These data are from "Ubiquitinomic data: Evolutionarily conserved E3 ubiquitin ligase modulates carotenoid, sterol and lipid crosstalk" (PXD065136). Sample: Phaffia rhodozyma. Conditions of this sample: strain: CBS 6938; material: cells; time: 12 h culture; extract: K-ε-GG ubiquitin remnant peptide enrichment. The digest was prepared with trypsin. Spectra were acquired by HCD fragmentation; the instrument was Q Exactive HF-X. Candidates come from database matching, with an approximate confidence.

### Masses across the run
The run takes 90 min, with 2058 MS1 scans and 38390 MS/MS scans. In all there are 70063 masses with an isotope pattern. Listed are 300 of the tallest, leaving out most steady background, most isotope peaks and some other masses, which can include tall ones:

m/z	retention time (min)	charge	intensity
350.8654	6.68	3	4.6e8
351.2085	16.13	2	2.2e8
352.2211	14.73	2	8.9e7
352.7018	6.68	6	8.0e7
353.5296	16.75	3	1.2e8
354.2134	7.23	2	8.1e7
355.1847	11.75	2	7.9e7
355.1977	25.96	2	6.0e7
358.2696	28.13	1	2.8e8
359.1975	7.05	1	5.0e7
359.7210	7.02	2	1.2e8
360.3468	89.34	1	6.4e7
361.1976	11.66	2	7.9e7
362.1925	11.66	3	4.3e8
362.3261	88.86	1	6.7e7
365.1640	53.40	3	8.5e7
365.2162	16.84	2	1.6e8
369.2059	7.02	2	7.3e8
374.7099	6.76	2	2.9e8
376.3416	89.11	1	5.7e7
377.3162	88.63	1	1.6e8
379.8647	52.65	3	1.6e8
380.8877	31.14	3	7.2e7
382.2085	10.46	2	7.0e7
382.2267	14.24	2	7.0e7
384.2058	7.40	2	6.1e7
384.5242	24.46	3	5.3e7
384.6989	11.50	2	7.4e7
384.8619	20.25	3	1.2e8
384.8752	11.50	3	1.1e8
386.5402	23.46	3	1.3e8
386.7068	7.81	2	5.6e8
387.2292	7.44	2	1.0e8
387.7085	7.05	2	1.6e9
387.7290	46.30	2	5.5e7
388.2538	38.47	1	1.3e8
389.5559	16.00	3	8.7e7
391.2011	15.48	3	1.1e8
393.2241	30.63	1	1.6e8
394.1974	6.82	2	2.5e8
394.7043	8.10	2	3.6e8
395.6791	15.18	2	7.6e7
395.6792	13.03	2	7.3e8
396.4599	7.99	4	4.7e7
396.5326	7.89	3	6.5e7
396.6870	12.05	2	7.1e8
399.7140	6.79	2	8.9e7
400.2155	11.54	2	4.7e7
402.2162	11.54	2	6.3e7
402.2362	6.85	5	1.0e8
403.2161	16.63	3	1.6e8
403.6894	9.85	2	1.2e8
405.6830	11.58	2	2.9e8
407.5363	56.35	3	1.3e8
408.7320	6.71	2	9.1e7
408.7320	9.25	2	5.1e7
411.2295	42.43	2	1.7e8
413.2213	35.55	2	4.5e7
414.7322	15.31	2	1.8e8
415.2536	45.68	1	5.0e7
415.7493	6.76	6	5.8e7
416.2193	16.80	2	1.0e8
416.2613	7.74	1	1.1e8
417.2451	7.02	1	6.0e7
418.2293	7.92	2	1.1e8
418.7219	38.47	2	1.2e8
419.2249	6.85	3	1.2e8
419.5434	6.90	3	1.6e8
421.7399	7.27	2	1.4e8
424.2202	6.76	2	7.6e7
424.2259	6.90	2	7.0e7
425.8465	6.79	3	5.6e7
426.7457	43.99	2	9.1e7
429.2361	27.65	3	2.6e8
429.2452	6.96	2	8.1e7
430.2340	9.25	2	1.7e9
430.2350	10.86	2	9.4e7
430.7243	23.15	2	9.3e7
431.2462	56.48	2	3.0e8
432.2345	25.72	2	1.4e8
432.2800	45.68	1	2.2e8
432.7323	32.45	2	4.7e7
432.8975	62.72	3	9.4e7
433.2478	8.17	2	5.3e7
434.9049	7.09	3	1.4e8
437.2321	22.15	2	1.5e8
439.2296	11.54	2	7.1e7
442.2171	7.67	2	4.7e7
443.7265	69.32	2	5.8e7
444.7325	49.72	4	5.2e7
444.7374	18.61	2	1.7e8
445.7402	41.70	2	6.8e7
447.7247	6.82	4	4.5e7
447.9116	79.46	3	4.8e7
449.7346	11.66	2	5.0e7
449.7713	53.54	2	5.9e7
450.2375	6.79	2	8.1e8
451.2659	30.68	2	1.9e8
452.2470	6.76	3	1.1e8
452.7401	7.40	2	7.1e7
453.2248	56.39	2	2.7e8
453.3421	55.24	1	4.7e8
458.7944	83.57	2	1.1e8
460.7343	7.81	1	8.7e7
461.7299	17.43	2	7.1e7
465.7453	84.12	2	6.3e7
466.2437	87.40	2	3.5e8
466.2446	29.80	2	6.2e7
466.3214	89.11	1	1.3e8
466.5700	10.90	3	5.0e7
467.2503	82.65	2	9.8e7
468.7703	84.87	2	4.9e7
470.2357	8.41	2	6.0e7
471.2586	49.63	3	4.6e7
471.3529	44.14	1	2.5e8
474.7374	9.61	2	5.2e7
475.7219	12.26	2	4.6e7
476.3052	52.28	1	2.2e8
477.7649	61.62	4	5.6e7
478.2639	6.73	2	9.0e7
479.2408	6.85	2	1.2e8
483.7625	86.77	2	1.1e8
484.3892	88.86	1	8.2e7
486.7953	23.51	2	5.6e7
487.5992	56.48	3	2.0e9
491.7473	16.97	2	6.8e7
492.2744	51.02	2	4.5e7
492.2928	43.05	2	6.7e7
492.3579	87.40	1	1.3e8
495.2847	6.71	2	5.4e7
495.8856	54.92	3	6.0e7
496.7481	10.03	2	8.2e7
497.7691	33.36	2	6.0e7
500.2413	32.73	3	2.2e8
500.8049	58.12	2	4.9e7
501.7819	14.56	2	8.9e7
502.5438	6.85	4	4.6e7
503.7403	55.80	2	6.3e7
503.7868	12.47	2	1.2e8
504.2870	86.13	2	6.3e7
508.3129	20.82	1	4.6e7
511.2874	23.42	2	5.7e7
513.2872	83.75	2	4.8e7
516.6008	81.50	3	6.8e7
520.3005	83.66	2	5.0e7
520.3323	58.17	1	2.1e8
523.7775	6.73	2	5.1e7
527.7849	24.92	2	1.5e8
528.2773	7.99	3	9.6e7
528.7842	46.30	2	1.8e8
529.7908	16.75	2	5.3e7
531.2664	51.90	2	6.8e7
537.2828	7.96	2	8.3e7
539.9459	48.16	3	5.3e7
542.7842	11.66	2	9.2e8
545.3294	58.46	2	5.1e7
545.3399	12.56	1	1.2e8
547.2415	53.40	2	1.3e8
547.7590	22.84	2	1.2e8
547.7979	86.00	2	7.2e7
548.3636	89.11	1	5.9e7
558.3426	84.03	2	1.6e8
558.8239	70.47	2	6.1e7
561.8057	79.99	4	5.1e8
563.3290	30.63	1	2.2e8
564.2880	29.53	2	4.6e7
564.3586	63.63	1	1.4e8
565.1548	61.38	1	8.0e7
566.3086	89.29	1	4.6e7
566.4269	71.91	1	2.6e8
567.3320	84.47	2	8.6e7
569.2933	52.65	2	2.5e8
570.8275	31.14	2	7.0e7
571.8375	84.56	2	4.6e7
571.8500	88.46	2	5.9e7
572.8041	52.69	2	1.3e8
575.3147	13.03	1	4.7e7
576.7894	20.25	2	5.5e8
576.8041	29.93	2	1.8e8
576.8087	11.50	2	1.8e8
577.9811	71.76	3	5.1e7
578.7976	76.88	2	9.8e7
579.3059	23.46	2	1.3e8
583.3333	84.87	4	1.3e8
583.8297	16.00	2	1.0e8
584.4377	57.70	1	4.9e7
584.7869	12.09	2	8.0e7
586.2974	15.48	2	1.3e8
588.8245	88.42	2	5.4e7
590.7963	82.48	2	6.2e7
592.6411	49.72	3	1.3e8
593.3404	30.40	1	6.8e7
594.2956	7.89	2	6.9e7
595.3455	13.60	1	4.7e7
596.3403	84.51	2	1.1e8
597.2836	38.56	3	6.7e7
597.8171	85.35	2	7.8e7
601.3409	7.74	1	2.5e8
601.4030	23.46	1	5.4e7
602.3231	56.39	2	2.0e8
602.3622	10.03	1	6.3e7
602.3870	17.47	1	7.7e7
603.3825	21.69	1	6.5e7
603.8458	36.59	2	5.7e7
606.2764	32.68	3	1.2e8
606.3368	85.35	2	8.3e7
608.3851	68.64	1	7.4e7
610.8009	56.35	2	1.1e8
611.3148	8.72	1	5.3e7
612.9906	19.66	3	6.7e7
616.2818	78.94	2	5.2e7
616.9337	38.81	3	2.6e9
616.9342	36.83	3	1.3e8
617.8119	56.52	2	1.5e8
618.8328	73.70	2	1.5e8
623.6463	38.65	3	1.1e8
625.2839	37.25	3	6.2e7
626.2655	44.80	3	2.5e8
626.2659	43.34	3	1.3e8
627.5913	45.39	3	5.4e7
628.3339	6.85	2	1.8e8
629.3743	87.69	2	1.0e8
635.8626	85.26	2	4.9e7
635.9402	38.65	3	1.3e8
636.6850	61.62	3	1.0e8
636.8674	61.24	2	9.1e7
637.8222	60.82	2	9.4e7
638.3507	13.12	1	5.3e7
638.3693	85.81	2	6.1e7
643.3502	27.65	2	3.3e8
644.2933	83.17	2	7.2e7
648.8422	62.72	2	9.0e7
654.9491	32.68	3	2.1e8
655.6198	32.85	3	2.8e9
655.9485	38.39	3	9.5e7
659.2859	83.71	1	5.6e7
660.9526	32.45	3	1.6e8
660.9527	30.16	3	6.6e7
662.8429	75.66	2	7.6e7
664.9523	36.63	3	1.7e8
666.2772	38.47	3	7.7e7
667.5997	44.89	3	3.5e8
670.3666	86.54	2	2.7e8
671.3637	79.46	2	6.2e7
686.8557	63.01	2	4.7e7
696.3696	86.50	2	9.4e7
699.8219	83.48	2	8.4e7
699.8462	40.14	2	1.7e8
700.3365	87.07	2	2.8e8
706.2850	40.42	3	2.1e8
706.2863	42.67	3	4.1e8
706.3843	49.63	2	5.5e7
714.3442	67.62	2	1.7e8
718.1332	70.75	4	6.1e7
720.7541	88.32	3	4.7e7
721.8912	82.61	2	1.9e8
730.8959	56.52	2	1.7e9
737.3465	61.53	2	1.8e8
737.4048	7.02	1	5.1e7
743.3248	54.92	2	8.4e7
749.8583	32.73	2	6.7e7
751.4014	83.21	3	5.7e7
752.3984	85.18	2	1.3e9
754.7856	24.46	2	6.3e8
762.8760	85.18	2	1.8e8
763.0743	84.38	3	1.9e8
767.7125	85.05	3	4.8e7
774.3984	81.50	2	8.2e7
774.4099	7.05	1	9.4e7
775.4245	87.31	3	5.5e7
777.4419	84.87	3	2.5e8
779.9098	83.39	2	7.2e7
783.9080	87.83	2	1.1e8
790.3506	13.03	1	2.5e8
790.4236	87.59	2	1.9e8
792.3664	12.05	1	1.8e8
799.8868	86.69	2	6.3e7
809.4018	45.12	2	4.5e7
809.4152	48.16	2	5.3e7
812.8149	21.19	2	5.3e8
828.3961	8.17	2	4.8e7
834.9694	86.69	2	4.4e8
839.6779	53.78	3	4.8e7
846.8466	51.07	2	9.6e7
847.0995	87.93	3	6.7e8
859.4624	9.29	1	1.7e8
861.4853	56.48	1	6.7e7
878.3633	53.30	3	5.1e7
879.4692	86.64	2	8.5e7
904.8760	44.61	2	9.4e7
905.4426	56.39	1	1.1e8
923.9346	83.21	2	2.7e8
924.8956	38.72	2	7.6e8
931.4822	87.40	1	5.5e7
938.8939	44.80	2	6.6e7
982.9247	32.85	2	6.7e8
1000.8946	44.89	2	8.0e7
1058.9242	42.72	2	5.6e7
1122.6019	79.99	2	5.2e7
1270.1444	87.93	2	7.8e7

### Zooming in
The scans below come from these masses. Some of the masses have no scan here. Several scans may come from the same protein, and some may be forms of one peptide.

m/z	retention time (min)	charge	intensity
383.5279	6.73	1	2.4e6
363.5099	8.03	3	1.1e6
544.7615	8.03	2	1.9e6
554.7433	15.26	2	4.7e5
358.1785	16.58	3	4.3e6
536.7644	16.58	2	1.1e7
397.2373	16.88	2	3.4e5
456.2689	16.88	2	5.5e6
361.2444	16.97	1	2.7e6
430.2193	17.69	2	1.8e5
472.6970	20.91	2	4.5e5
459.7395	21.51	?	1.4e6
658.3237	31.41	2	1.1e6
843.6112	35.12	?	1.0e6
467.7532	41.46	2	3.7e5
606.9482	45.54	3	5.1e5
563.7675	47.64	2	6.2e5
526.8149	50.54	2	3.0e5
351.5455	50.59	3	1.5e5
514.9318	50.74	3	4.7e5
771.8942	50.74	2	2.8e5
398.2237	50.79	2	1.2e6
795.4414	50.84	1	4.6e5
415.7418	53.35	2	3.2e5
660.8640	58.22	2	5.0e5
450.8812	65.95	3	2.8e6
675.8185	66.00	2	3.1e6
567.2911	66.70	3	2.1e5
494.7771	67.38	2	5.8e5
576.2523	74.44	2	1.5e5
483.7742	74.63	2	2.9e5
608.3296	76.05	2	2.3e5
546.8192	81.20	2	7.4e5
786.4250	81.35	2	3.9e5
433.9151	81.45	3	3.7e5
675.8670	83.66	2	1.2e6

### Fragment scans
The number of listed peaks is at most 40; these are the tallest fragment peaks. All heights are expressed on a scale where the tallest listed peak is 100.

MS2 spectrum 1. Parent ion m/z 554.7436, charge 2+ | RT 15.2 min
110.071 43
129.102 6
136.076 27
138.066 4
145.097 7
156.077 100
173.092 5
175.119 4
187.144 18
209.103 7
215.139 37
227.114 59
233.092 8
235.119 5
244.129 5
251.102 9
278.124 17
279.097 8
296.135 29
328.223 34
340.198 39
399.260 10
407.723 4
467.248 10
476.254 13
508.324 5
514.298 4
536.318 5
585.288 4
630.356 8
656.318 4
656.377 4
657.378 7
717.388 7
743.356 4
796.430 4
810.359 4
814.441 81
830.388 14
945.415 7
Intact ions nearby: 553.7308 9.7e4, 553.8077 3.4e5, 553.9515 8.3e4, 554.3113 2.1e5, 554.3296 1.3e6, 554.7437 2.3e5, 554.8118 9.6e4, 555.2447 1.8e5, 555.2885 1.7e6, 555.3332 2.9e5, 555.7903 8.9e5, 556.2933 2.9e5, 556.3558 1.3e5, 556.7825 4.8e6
Peptide call: YDSSASSTYK, fairly confident, 90%
Marked peaks: [(129.102, "y1-H2O"), (136.076, "immonium Y"), (251.102, "a2"), (279.097, "b2"), (585.288, "y5"), (656.318, "y6"), (743.356, "y7"), (830.388, "y8"), (945.415, "y9")]

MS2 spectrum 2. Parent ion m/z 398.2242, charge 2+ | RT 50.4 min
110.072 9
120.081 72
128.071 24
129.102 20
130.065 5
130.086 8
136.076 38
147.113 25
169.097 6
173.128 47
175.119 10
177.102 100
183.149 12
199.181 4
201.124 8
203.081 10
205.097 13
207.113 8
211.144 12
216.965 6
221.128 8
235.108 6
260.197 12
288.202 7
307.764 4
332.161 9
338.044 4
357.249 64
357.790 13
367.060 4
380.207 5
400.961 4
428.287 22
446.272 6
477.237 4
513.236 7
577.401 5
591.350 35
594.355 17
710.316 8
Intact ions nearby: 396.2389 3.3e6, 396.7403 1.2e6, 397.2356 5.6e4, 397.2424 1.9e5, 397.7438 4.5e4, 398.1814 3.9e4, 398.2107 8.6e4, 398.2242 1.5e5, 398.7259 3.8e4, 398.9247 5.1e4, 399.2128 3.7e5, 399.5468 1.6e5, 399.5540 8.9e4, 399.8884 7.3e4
Peptide call: GFYAPLK, confident, 99%
Marked peaks: [(120.081, "immonium F"), (129.102, "y1-H2O"), (130.086, "y1-NH3"), (136.076, "immonium Y"), (147.113, "y1"), (169.097, "internal AP"), (177.102, "a2"), (183.149, "internal PL-CO"), (205.097, "b2"), (207.113, "internal YA-CO"), (211.144, "internal PL"), (235.108, "internal YA"), (260.197, "y2"), (332.161, "internal YAP"), (357.249, "y3"), (428.287, "y4"), (591.350, "y5")]

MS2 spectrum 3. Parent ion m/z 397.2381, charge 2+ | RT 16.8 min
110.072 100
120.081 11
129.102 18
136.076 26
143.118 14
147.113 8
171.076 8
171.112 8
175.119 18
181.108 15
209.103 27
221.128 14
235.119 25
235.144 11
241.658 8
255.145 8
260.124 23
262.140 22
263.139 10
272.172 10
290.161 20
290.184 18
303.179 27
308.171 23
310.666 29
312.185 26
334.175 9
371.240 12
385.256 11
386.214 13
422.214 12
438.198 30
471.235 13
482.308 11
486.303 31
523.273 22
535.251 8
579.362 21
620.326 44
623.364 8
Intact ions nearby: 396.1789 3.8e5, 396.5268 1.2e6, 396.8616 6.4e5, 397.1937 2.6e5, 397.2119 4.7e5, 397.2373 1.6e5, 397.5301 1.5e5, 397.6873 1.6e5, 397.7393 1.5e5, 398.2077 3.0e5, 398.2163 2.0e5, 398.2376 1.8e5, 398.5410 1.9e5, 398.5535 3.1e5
Peptide call: GLHTIPR, confident, 99%
Marked peaks: [(110.072, "immonium H"), (143.118, "a2"), (171.112, "b2"), (175.119, "y1"), (235.144, "y4-NH3++"), (255.145, "y2-NH3"), (272.172, "y2"), (290.161, "b3-H2O"), (303.179, "y5-H2O++"), (308.171, "b3"), (312.185, "y5++"), (385.256, "y3"), (486.303, "y4"), (623.364, "y5")]

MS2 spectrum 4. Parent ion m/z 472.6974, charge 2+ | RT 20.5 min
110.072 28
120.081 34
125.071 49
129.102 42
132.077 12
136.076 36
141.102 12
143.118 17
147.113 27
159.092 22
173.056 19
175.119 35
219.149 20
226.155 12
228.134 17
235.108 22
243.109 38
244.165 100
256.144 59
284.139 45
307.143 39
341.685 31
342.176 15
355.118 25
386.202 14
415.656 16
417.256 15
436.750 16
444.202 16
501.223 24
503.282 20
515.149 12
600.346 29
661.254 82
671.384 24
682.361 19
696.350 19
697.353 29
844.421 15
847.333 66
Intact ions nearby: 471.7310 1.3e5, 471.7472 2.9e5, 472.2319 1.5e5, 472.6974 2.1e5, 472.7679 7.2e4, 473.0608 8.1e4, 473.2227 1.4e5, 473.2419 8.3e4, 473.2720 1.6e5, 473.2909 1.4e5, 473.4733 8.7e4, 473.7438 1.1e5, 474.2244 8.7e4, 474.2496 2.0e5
Peptide call: PWC[Carbamidomethyl]GHC[Carbamidomethyl]K, confident, 99%
Marked peaks: [(110.072, "immonium H"), (129.102, "y1-H2O"), (147.113, "y1"), (159.092, "immonium W"), (256.144, "a2"), (284.139, "b2"), (307.143, "y2"), (355.118, "internal C[Carbamidomethyl]GH"), (415.656, "y6-NH3++"), (444.202, "y3"), (501.223, "y4"), (515.149, "internal C[Carbamidomethyl]GHC[Carbamidomethyl]"), (661.254, "y5"), (847.333, "y6")]

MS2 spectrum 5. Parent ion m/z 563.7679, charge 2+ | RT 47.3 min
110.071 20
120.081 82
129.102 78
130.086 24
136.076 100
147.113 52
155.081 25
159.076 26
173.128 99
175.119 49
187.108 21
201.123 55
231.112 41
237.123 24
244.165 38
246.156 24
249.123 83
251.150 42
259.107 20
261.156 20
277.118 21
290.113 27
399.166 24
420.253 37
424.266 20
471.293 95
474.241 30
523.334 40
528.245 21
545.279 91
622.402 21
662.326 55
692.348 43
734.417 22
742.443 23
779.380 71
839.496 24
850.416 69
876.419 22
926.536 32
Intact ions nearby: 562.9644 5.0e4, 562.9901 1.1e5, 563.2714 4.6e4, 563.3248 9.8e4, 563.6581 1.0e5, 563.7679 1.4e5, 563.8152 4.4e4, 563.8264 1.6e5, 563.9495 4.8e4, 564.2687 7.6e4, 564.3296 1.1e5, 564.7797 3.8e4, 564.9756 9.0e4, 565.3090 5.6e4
Peptide call: EFASFANANR, confident, 99%
Marked peaks: [(120.081, "immonium F"), (175.119, "y1"), (249.123, "a2"), (259.107, "b2-H2O"), (277.118, "b2"), (474.241, "y4"), (545.279, "y5"), (692.348, "y6"), (779.380, "y7"), (850.416, "y8")]

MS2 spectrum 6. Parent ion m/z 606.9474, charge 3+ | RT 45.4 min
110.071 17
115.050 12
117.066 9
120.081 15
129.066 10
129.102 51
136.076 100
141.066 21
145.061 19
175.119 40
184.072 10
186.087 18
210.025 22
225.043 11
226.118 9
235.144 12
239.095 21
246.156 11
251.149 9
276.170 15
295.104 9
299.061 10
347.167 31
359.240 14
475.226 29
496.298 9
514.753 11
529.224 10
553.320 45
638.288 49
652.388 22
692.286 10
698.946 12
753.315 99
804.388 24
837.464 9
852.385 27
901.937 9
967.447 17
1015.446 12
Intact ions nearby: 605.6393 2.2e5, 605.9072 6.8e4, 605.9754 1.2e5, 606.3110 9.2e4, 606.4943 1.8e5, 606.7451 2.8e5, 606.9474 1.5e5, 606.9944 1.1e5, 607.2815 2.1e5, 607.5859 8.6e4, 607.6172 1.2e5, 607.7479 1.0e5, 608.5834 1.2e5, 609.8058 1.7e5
Peptide call: FKPAGSSEYVDYQGDR, confident, 99%
Marked peaks: [(117.066, "internal GS-CO"), (120.081, "immonium F"), (129.066, "internal AG"), (136.076, "immonium Y"), (145.061, "internal GS"), (175.119, "y1"), (186.087, "internal QG"), (226.118, "internal PAG"), (276.170, "b2"), (347.167, "y3"), (475.226, "y4"), (529.224, "internal PAGSSE"), (638.288, "y5"), (753.315, "y6"), (804.388, "b8"), (852.385, "y7"), (967.447, "b9"), (1015.446, "y8")]

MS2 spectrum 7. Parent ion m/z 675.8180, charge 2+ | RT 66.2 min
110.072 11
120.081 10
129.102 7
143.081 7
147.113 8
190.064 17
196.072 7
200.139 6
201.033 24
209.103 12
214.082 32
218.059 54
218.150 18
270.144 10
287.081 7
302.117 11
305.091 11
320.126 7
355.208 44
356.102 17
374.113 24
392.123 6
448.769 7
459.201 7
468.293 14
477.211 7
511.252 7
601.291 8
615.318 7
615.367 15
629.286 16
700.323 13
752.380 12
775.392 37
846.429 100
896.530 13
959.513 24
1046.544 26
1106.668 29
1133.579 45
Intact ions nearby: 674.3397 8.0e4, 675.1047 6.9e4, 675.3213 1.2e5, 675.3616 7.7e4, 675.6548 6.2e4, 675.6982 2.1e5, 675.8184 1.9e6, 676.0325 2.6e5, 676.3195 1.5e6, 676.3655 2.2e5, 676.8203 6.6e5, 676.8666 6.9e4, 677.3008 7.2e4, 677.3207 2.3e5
Peptide call: GC[Carbamidomethyl]SSIAC[Carbamidomethyl]FLHAK, confident, 99%
Marked peaks: [(110.072, "immonium H"), (120.081, "immonium F"), (129.102, "y1-H2O"), (147.113, "y1"), (190.064, "a2"), (200.139, "y2-H2O"), (209.103, "internal HA"), (218.059, "b2"), (218.150, "y2"), (287.081, "b3-H2O"), (305.091, "b3"), (355.208, "y3"), (374.113, "b4-H2O"), (392.123, "b4"), (468.293, "y4"), (615.367, "y5"), (775.392, "y6"), (846.429, "y7"), (959.513, "y8"), (1046.544, "y9"), (1133.579, "y10")]

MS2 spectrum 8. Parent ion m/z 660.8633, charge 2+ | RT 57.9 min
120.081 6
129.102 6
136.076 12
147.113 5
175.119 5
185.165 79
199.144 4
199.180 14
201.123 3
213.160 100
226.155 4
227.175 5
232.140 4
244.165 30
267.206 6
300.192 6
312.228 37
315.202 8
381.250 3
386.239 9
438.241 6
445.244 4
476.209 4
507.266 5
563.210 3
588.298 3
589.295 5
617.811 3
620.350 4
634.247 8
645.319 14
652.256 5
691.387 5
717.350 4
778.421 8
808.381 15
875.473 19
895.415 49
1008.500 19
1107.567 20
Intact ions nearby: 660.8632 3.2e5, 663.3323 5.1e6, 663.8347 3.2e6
Peptide call: IVVISYGSDAAPK picked at isotope +1, confident, 99%
Marked peaks: [(129.102, "y1-H2O"), (136.076, "immonium Y"), (147.113, "y1"), (185.165, "a2"), (199.144, "internal VV"), (201.123, "internal IS"), (213.160, "b2"), (226.155, "y2-H2O"), (244.165, "y2"), (300.192, "internal VIS"), (312.228, "b3"), (315.202, "y3"), (386.239, "y4"), (588.298, "y6"), (645.319, "y7"), (808.381, "y8"), (895.415, "y9"), (1008.500, "y10"), (1107.567, "y11")]

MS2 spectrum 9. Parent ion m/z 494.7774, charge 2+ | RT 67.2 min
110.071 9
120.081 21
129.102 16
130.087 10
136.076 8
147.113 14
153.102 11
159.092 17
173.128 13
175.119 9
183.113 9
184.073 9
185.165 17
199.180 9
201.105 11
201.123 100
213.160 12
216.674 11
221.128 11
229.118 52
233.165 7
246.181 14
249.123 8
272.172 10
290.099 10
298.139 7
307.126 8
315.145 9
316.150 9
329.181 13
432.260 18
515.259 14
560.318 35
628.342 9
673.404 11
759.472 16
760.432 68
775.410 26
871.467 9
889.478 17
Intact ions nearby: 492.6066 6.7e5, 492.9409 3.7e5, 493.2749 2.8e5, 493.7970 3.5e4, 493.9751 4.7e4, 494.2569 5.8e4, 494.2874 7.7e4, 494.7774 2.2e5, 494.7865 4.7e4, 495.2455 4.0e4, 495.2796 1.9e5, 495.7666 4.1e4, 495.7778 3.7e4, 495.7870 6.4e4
Peptide call: VESLGAWVK, confident, 99%
Marked peaks: [(129.102, "y1-H2O"), (130.087, "y1-NH3"), (147.113, "y1"), (159.092, "immonium W"), (201.123, "a2"), (229.118, "b2"), (246.181, "y2"), (298.139, "b3-H2O"), (315.145, "internal GAW"), (316.150, "b3"), (329.181, "internal SLGA"), (432.260, "y3"), (560.318, "y5"), (673.404, "y6"), (760.432, "y7"), (871.467, "y8-H2O"), (889.478, "y8")]

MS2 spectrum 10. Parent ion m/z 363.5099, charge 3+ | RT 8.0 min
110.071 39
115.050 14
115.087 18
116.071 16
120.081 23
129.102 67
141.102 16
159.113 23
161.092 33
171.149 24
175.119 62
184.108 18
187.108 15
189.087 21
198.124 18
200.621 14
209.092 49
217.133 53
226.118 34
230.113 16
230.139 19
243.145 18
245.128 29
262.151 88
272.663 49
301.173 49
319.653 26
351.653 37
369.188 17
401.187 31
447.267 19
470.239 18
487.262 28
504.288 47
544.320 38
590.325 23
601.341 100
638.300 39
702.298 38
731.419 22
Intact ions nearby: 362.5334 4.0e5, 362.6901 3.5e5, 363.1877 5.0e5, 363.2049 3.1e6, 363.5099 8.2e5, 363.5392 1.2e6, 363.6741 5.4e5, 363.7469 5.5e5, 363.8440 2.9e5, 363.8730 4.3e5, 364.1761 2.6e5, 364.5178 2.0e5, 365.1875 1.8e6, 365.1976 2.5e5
Peptide call: TSVVGGM[Oxidation]HER, fairly confident, 90%
Marked peaks: [(110.071, "immonium H"), (161.092, "a2"), (175.119, "y1"), (189.087, "b2"), (319.653, "y6-CH4SO++"), (351.653, "y6++"), (369.188, "y7-CH4SO++"), (401.187, "y7++"), (638.300, "y6-CH4SO"), (702.298, "y6")]

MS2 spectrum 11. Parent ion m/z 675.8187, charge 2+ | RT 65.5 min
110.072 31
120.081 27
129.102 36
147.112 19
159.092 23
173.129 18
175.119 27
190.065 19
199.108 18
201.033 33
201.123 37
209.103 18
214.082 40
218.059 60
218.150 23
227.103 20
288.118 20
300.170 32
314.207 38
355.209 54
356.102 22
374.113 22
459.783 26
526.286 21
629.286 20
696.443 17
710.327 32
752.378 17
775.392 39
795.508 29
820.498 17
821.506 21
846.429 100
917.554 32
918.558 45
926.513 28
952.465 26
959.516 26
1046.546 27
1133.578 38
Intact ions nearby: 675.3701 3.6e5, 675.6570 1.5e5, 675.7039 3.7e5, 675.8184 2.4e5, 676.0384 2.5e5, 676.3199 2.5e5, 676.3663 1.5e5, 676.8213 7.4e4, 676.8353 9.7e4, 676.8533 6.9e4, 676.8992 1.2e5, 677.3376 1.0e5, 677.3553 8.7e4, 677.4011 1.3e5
The same precursor as scan 7. Recurring here: scan 7's y1, y2, y3, y6, y7, y8, y9 and y10.
Peptide call: GC[Carbamidomethyl]SSIAC[Carbamidomethyl]FLHAK, confident, 99%
Marked peaks: [(110.072, "immonium H"), (120.081, "immonium F"), (129.102, "y1-H2O"), (147.112, "y1"), (190.065, "a2"), (201.123, "y2-NH3"), (209.103, "internal HA"), (218.059, "b2"), (218.150, "y2"), (355.209, "y3"), (374.113, "b4-H2O"), (775.392, "y6"), (846.429, "y7"), (959.516, "y8"), (1046.546, "y9"), (1133.578, "y10")]

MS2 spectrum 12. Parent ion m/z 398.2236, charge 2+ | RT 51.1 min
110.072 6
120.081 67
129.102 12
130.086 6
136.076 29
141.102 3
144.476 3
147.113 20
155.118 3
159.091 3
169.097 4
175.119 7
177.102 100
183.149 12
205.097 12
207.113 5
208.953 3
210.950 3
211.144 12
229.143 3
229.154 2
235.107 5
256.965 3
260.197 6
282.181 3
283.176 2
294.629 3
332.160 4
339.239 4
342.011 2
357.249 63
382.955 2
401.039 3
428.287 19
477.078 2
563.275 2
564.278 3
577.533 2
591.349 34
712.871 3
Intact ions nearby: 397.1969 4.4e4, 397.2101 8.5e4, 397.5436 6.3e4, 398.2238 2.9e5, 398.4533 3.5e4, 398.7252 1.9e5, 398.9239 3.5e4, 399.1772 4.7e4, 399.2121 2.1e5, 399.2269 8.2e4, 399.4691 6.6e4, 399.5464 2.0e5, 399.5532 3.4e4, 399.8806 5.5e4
Same precursor as scan 2. Recurring here: that scan's b2, y1, y2, y3, y4 and y5.
Peptide call: GFYAPLK, confident, 98%
Marked peaks: [(120.081, "immonium F"), (129.102, "y1-H2O"), (130.086, "y1-NH3"), (136.076, "immonium Y"), (141.102, "internal AP-CO"), (147.113, "y1"), (169.097, "internal AP"), (177.102, "a2"), (183.149, "internal PL-CO"), (205.097, "b2"), (207.113, "internal YA-CO"), (211.144, "internal PL"), (235.107, "internal YA"), (260.197, "y2"), (282.181, "internal APL"), (332.160, "internal YAP"), (339.239, "y3-H2O"), (357.249, "y3"), (428.287, "y4"), (591.349, "y5")]

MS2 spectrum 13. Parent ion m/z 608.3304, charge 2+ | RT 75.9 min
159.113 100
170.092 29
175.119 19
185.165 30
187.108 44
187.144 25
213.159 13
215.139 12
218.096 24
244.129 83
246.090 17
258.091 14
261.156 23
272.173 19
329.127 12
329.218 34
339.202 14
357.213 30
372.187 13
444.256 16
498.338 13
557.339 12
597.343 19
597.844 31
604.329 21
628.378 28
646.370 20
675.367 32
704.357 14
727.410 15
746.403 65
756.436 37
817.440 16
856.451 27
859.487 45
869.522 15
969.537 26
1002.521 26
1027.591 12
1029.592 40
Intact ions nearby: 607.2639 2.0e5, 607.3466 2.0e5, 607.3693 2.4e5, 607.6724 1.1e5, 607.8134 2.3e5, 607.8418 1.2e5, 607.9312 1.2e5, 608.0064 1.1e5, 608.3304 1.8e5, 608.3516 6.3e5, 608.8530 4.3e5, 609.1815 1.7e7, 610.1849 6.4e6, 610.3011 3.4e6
Peptide call: GMSALQALTAPR, confident, 99%
Marked peaks: [(175.119, "y1"), (258.091, "b3-H2O"), (272.173, "y2"), (329.127, "b4-H2O"), (444.256, "y4"), (557.339, "y5"), (628.378, "y6"), (756.436, "y7"), (869.522, "y8"), (1027.591, "y10")]
Likely co-fragmented peptide: SVGLIAATLENK (2+), giving b2 187.108, b3 244.129, y2 261.156, b4 357.213, y5 604.329, y6 675.367, y7 746.403, y8 859.487, y10 1029.592

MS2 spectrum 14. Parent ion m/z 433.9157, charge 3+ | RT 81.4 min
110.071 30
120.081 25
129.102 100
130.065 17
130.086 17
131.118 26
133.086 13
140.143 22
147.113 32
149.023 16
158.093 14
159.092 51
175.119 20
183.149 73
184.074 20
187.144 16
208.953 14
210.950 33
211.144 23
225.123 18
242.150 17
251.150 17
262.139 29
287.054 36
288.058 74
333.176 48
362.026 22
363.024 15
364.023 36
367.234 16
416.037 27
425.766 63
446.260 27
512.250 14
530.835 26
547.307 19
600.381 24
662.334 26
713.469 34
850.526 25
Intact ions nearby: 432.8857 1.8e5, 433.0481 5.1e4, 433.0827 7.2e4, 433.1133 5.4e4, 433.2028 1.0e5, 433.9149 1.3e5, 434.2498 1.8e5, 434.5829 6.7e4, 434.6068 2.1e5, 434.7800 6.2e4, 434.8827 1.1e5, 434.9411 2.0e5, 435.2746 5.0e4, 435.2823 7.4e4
Peptide call: LKPIWDTLADK, confident, 99%
Marked peaks: [(129.102, "y1-H2O"), (130.086, "y1-NH3"), (147.113, "y1"), (159.092, "immonium W"), (262.139, "y2"), (333.176, "y3"), (446.260, "y4"), (512.250, "internal PIWD"), (547.307, "y5"), (662.334, "y6")]

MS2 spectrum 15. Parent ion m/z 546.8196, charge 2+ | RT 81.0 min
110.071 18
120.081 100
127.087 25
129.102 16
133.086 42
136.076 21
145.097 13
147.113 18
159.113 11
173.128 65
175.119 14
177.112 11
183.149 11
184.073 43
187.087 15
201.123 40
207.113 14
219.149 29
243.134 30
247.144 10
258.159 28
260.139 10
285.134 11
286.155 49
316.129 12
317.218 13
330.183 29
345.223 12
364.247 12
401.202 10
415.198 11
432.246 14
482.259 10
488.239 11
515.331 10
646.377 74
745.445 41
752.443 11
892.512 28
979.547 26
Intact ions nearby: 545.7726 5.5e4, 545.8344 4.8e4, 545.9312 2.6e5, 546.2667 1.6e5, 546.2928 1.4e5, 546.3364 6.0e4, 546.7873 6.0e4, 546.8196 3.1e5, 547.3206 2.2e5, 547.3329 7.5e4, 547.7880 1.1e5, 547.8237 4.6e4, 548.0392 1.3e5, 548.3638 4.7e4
Peptide call: LSFVTIDAVK, confident, 99%
Marked peaks: [(120.081, "immonium F"), (129.102, "y1-H2O"), (147.113, "y1"), (173.128, "a2"), (201.123, "b2"), (219.149, "internal FV-CO"), (247.144, "internal FV"), (317.218, "y3"), (330.183, "b3-H2O"), (401.202, "internal TIDA"), (432.246, "y4"), (646.377, "y6"), (745.445, "y7"), (892.512, "y8"), (979.547, "y9")]

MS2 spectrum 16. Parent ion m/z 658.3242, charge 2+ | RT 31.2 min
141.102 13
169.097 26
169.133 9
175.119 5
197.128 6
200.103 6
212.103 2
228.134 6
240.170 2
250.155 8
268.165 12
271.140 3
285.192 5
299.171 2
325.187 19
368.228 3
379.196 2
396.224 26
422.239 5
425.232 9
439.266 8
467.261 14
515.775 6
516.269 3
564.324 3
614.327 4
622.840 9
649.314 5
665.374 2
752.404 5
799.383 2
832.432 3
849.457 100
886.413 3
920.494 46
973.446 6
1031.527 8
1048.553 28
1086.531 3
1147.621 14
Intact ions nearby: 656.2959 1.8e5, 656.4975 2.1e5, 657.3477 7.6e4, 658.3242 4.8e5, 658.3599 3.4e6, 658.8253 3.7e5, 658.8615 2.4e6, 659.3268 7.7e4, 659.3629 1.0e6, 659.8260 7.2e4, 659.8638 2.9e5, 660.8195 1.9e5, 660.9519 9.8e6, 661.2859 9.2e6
Peptide call: QTLSSTTSEYAK, fairly confident, 90%
Marked peaks: [(212.103, "b2-H2O"), (325.187, "b3-H2O"), (649.314, "parent-H2O++"), (799.383, "y7"), (886.413, "y8"), (973.446, "y9"), (1086.531, "y10")]

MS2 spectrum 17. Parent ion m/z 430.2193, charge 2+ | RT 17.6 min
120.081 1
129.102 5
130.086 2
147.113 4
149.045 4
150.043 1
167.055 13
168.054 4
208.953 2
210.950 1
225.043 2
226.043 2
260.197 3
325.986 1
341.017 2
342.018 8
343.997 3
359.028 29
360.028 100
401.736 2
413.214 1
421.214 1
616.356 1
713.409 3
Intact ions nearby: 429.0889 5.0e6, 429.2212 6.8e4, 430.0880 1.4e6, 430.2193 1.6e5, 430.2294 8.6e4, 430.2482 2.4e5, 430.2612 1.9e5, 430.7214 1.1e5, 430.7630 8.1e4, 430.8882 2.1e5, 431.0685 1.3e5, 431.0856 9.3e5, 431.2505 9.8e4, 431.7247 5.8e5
Peptide call: EGFIHEK, fairly confident, 90%
Marked peaks: [(120.081, "immonium F"), (129.102, "y1-H2O"), (130.086, "y1-NH3"), (147.113, "y1"), (413.214, "y3"), (421.214, "parent-H2O++")]

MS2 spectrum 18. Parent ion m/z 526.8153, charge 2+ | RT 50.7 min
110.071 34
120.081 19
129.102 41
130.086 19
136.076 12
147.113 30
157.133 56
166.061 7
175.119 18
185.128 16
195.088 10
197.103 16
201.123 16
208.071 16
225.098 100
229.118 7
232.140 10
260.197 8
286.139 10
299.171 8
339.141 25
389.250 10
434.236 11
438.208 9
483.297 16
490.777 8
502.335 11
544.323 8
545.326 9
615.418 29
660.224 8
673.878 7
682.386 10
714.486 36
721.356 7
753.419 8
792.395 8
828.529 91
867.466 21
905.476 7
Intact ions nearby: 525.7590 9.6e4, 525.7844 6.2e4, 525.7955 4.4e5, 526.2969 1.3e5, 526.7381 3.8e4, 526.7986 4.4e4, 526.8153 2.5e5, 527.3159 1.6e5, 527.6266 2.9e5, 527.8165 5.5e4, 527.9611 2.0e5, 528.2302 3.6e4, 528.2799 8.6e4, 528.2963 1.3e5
Peptide call: SHNVLLTLR, confident, 99%
Marked peaks: [(110.071, "immonium H"), (175.119, "y1"), (197.103, "a2"), (225.098, "b2"), (339.141, "b3"), (389.250, "y3"), (438.208, "b4"), (483.297, "y8++"), (502.335, "y4"), (615.418, "y5"), (714.486, "y6"), (828.529, "y7")]

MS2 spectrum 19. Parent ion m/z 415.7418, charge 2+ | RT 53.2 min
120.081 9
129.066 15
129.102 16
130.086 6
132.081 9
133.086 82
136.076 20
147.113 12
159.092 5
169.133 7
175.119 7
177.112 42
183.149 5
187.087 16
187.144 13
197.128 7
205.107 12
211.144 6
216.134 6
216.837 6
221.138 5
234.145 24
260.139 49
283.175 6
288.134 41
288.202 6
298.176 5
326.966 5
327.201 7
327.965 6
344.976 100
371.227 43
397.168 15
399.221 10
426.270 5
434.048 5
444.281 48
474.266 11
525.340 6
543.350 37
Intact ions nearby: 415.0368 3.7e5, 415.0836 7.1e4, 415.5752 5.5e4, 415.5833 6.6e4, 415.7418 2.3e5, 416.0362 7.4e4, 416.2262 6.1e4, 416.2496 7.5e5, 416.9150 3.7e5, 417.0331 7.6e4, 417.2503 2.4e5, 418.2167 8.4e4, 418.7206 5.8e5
Peptide call: TWVPLSK, confident, 98%
Marked peaks: [(129.102, "y1-H2O"), (130.086, "y1-NH3"), (147.113, "y1"), (159.092, "immonium W"), (216.134, "y2-H2O"), (234.145, "y2"), (260.139, "a2"), (288.134, "b2"), (298.176, "internal PLS"), (426.270, "y4-H2O"), (444.281, "y4"), (525.340, "y5-H2O"), (543.350, "y5")]

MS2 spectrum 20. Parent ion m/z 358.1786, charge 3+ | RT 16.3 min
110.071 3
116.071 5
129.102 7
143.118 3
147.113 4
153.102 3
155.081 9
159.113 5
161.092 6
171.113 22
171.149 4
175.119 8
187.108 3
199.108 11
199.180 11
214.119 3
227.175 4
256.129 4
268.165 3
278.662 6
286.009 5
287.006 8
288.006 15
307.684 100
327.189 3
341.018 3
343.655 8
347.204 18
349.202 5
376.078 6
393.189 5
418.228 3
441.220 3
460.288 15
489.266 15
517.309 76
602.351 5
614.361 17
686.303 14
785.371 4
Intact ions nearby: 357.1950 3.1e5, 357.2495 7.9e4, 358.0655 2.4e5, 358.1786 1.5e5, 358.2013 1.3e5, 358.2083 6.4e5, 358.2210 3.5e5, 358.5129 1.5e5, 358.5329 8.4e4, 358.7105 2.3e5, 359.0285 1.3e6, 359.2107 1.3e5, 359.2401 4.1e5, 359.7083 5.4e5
Compared with scan 10, the neutral mass is about 15.99 Da lighter. The peaks in common include scan 10's y1. Moved by the same mass, divided by the ion's charge: that scan's y6 to 686.303, y6++ to 343.655, y7++ to 393.189.
Peptide call: TSVVGGMHER, fairly confident, 90%
Marked peaks: [(110.071, "immonium H"), (161.092, "a2"), (175.119, "y1"), (343.655, "y6++"), (393.189, "y7++"), (441.220, "y3"), (686.303, "y6"), (785.371, "y7")]
Likely co-fragmented peptide: TPGLATR (2+), giving b2 199.108, b3 256.129, y3 347.204, y4 460.288, y5 517.309, y6 614.361

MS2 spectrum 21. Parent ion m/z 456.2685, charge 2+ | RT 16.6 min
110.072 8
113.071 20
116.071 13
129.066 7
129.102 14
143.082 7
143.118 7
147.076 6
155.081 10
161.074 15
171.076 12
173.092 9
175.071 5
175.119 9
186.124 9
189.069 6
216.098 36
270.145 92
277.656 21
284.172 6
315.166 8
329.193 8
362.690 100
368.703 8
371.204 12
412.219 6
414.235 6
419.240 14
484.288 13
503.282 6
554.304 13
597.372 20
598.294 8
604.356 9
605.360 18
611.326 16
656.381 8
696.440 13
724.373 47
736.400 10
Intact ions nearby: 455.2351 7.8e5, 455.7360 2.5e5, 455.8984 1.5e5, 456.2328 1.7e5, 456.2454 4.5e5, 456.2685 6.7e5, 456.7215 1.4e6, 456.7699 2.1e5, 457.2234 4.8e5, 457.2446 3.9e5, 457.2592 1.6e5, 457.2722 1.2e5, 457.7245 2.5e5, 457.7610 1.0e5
Peptide call: TNVLISHK, confident, 99%
Marked peaks: [(110.072, "immonium H"), (129.102, "y1-H2O"), (216.098, "b2"), (284.172, "y2"), (315.166, "b3"), (371.204, "y3"), (484.288, "y4"), (597.372, "y5"), (696.440, "y6")]

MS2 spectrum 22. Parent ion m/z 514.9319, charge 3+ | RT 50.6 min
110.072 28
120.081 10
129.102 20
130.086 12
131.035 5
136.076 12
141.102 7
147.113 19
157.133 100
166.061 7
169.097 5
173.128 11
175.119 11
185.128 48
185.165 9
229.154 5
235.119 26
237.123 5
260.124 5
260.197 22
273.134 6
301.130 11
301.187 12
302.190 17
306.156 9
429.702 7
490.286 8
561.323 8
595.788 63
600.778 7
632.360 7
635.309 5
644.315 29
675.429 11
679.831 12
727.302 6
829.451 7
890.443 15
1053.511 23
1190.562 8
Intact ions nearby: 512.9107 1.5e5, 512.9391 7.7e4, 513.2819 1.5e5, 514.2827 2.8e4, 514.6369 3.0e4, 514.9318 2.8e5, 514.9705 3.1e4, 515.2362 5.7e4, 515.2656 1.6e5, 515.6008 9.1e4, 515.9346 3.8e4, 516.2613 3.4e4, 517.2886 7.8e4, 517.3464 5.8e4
Peptide call: ALAPHYEEAATELK, confident, 99%
Marked peaks: [(110.072, "immonium H"), (129.102, "y1-H2O"), (130.086, "y1-NH3"), (136.076, "immonium Y"), (141.102, "internal AP-CO"), (147.113, "y1"), (157.133, "a2"), (169.097, "internal AP"), (185.128, "b2"), (235.119, "internal PH"), (260.197, "y2"), (273.134, "internal HY-CO"), (301.130, "internal HY"), (306.156, "internal APH"), (561.323, "y5"), (595.788, "y10++"), (632.360, "y6"), (635.309, "y11-H2O++"), (644.315, "y11++"), (679.831, "y12++"), (727.302, "internal PHYEEA"), (890.443, "y8"), (1190.562, "y10")]

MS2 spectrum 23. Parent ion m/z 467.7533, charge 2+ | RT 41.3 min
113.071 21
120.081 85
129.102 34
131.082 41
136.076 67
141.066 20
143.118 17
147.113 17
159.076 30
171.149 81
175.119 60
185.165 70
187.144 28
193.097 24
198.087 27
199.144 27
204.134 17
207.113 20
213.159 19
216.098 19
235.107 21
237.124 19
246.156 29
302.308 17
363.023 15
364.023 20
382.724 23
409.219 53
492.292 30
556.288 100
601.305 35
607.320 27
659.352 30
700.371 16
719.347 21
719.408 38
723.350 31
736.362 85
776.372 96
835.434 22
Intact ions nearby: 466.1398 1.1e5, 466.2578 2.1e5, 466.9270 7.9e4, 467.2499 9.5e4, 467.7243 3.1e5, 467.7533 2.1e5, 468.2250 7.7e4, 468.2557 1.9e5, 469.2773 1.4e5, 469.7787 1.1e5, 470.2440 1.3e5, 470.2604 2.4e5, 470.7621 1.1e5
Peptide call: VVEDFVAR, confident, 99%
Marked peaks: [(120.081, "immonium F"), (171.149, "a2"), (175.119, "y1"), (199.144, "b2"), (246.156, "y2"), (492.292, "y4"), (607.320, "y5"), (736.362, "y6"), (835.434, "y7")]
Likely co-fragmented peptide: GTGYFYAR (2+), giving b2 159.076, b3 216.098, y3 409.219, y4 556.288, y5 719.347, y6 776.372

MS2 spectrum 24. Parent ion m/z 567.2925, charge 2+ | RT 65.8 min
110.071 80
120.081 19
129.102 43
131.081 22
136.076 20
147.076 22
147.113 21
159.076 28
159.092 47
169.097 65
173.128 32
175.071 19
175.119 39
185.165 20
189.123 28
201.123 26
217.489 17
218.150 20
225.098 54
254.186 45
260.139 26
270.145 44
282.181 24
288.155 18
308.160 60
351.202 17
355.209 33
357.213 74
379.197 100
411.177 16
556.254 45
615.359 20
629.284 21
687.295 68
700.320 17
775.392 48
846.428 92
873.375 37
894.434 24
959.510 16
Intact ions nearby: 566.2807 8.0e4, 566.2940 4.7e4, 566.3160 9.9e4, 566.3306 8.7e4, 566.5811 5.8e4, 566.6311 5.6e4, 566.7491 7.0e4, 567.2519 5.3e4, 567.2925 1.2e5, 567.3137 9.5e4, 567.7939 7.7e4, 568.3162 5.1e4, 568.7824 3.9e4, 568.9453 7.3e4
Compared with scan 7, the neutral mass is about 217.05 Da lighter. Shared peaks include that scan's y1, y2, y3, y5, y6, y7 and y8. Shifted by that mass: scan 7's b4 to 175.071 (b2 here).
Peptide call: SSIAC[Carbamidomethyl]FLHAK, confident, 99%
Marked peaks: [(110.071, "immonium H"), (120.081, "immonium F"), (129.102, "y1-H2O"), (147.076, "a2"), (147.113, "y1"), (175.071, "b2"), (201.123, "y2-NH3"), (218.150, "y2"), (270.145, "b3-H2O"), (288.155, "b3"), (355.209, "y3"), (615.359, "y5"), (775.392, "y6"), (846.428, "y7"), (959.510, "y8")]

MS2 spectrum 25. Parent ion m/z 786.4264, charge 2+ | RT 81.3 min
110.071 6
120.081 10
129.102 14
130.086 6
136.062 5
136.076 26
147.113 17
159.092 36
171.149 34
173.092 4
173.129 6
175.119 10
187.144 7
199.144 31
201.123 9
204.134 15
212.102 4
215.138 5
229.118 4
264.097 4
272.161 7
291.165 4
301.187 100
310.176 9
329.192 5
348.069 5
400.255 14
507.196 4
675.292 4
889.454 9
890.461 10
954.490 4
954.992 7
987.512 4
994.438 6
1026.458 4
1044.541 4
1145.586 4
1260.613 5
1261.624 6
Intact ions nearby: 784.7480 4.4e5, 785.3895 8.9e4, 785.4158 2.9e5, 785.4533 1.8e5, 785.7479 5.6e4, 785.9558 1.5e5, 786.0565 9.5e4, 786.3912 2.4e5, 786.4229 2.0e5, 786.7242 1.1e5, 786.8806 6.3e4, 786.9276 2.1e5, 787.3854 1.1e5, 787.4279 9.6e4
Peptide call: VVLDTGSSNLWVPGK, confident, 99%
Marked peaks: [(129.102, "y1-H2O"), (130.086, "y1-NH3"), (147.113, "y1"), (159.092, "immonium W"), (171.149, "a2"), (199.144, "b2"), (201.123, "internal LD-CO"), (204.134, "y2"), (229.118, "internal LD"), (301.187, "y3"), (400.255, "y4"), (1044.541, "y10"), (1145.586, "y11"), (1260.613, "y12"), (1261.624, "y12 M+1")]

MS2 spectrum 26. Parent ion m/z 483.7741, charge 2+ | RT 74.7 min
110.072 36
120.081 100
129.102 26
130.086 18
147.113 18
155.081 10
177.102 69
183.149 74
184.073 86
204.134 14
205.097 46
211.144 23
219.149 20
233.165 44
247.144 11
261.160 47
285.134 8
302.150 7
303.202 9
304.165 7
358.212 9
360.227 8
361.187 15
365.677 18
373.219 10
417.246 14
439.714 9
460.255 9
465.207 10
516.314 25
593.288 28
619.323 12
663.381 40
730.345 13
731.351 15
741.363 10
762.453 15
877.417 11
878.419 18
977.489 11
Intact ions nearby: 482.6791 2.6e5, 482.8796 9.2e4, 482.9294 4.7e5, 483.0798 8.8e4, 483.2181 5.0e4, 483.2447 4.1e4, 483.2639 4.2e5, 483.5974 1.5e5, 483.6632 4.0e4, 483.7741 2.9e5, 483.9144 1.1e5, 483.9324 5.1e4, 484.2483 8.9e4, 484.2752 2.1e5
Peptide call: GFVFVNVGK, confident, 99%
Marked peaks: [(120.081, "immonium F"), (129.102, "y1-H2O"), (130.086, "y1-NH3"), (147.113, "y1"), (177.102, "a2"), (204.134, "y2"), (205.097, "b2"), (303.202, "y3"), (304.165, "b3"), (361.187, "internal FVN"), (373.219, "y7-NH3++"), (417.246, "y4"), (460.255, "internal VFVN"), (516.314, "y5"), (663.381, "y6"), (762.453, "y7")]

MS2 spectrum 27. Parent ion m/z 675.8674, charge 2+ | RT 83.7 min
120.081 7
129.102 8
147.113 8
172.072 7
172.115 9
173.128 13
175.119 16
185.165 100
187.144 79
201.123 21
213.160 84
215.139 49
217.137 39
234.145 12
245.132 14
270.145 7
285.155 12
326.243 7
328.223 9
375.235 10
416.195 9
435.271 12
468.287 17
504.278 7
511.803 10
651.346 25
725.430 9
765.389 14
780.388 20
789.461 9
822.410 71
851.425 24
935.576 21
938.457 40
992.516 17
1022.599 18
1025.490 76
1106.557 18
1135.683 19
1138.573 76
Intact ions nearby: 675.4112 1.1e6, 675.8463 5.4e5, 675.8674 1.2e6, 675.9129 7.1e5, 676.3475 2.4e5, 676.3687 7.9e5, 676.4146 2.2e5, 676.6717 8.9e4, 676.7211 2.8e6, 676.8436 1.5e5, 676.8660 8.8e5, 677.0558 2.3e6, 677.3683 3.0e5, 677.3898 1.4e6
Peptide call: LVLSSAEFESLR, confident, 99%
Marked peaks: [(120.081, "immonium F"), (173.128, "internal LS-CO"), (175.119, "y1"), (185.165, "a2"), (201.123, "internal LS"), (213.160, "b2"), (326.243, "b3"), (375.235, "y3"), (504.278, "y4"), (651.346, "y5"), (780.388, "y6"), (851.425, "y7"), (938.457, "y8"), (1025.490, "y9"), (1138.573, "y10")]

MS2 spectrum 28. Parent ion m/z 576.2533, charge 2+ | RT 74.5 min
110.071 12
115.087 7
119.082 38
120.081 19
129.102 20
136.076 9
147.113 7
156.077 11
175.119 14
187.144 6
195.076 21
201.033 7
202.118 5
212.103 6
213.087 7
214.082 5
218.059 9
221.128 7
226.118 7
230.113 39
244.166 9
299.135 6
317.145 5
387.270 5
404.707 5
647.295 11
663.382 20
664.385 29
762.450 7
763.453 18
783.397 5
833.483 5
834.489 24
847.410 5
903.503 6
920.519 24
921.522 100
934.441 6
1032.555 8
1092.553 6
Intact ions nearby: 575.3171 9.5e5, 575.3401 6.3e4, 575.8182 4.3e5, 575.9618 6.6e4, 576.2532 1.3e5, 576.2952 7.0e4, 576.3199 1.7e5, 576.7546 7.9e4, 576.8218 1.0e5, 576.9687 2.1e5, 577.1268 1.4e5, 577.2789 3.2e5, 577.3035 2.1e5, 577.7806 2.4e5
Against scan 7, this peptide measures about 199.13 Da lighter. The peaks in common include that scan's b2. Shifted by that mass: that scan's y3 to 156.077 (y1 here), y7 to 647.295 (y5 here), y9 to 847.410 (y7 here), y10 to 934.441 (y8 here).
Peptide call: GC[Carbamidomethyl]SSIAC[Carbamidomethyl]FLH, leaning, 75%
Marked peaks: [(110.071, "immonium H"), (120.081, "immonium F"), (156.077, "y1"), (218.059, "b2"), (647.295, "y5"), (847.410, "y7"), (934.441, "y8")]

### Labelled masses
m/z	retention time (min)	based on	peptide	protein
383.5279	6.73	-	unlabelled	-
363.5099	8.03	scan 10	TSVVGGM[Oxidation]HER	Cytokinin riboside 5'-monophosphate phosphoribohydrolase LOG (A0A0F7SWB9)
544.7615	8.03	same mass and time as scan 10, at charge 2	TSVVGGM[Oxidation]HER	Cytokinin riboside 5'-monophosphate phosphoribohydrolase LOG (A0A0F7SWB9)
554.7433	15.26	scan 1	YDSSASSTYK	Aspartic peptidase a1 (A0A0F7STC8)
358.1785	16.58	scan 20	TSVVGGMHER	Cytokinin riboside 5'-monophosphate phosphoribohydrolase LOG (A0A0F7SWB9)
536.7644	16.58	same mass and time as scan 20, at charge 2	TSVVGGMHER	Cytokinin riboside 5'-monophosphate phosphoribohydrolase LOG (A0A0F7SWB9)
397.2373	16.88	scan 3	GLHTIPR	HIT-like domain (A0A0F7SGT9)
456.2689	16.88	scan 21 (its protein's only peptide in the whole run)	TNVLISHK	Glycosyltransferase AER61, uncharacterized (A0A0F7SK97) (rests on one peptide)
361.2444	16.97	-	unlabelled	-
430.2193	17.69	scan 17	EGFIHEK	Cytokinin riboside 5'-monophosphate phosphoribohydrolase LOG (A0A0F7SWB9)
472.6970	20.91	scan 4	PWC[Carbamidomethyl]GHC[Carbamidomethyl]K	Protein disulfide-isomerase (A0A0F7SSP2)
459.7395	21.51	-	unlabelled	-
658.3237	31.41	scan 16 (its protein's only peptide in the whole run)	QTLSSTTSEYAK	ATP synthase subunit delta, mitochondrial (A0A0F7SPQ1) (rests on one peptide)
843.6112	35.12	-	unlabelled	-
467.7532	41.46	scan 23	VVEDFVAR	Protein disulfide-isomerase (A0A0F7SSP2)
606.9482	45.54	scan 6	FKPAGSSEYVDYQGDR	Protein disulfide-isomerase (A0A0F7SSP2)
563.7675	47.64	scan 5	EFASFANANR	Protein disulfide-isomerase (A0A0F7SSP2)
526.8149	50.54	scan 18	SHNVLLTLR	HIT-like domain (A0A0F7SGT9)
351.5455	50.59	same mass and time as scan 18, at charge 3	SHNVLLTLR	HIT-like domain (A0A0F7SGT9)
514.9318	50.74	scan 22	ALAPHYEEAATELK	Protein disulfide-isomerase (A0A0F7SSP2)
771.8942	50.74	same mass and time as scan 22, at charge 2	ALAPHYEEAATELK	Protein disulfide-isomerase (A0A0F7SSP2)
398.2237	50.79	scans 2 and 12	GFYAPLK	Cytokinin riboside 5'-monophosphate phosphoribohydrolase LOG (A0A0F7SWB9)
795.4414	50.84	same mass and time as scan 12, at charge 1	GFYAPLK	Cytokinin riboside 5'-monophosphate phosphoribohydrolase LOG (A0A0F7SWB9)
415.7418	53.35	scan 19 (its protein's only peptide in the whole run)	TWVPLSK	Uncharacterized protein (A0A0F7SL62) (rests on one peptide)
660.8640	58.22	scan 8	IVVISYGSDAAPK picked at isotope +1	Protein disulfide-isomerase (A0A0F7SSP2)
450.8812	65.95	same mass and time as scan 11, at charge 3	GC[Carbamidomethyl]SSIAC[Carbamidomethyl]FLHAK	Aspartic peptidase a1 (A0A0F7STC8)
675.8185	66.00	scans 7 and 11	GC[Carbamidomethyl]SSIAC[Carbamidomethyl]FLHAK	Aspartic peptidase a1 (A0A0F7STC8)
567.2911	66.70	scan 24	SSIAC[Carbamidomethyl]FLHAK	Aspartic peptidase a1 (A0A0F7STC8)
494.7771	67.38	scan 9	VESLGAWVK	Protein disulfide-isomerase (A0A0F7SSP2)
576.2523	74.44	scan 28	GC[Carbamidomethyl]SSIAC[Carbamidomethyl]FLH (uncertain)	Aspartic peptidase a1 (A0A0F7STC8), if the peptide is right
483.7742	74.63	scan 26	GFVFVNVGK	HIT-like domain (A0A0F7SGT9)
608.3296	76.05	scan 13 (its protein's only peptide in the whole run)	GMSALQALTAPR	Glutathione hydrolase (A0A0F7SS40) (rests on one peptide)
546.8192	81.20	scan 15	LSFVTIDAVK	Protein disulfide-isomerase (A0A0F7SSP2)
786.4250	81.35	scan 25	VVLDTGSSNLWVPGK	Aspartic peptidase a1 (A0A0F7STC8)
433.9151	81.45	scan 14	LKPIWDTLADK	Protein disulfide-isomerase (A0A0F7SSP2)
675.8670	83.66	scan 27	LVLSSAEFESLR	Protein disulfide-isomerase (A0A0F7SSP2)

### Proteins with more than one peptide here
- Scans 1, 7, 11, 24 and 25: 4 peptides of Aspartic peptidase a1 (A0A0F7STC8, Phaffia rhodozyma). These scans cover residues 128-164 of its 424 residues. Scan 28 may belong here too.
- Scans 2, 10, 12, 17 and 20: 3 peptides of Cytokinin riboside 5'-monophosphate phosphoribohydrolase LOG (A0A0F7SWB9, Phaffia rhodozyma). These scans cover residues 101-110, 159-165 and 174-180 of its 223 residues.
- Scans 3, 18 and 26: 3 peptides of HIT-like domain (A0A0F7SGT9, Phaffia rhodozyma). These scans cover residues 143-151 and 265-280 of its 370 residues.
- Scans 4, 5, 6, 8, 9, 14, 15, 22, 23 and 27: 10 peptides of Protein disulfide-isomerase (A0A0F7SSP2, Phaffia rhodozyma). These scans cover residues 50-70, 148-170, 202-222, 278-287, 330-337, 396-406 and 441-456 of its 509 residues.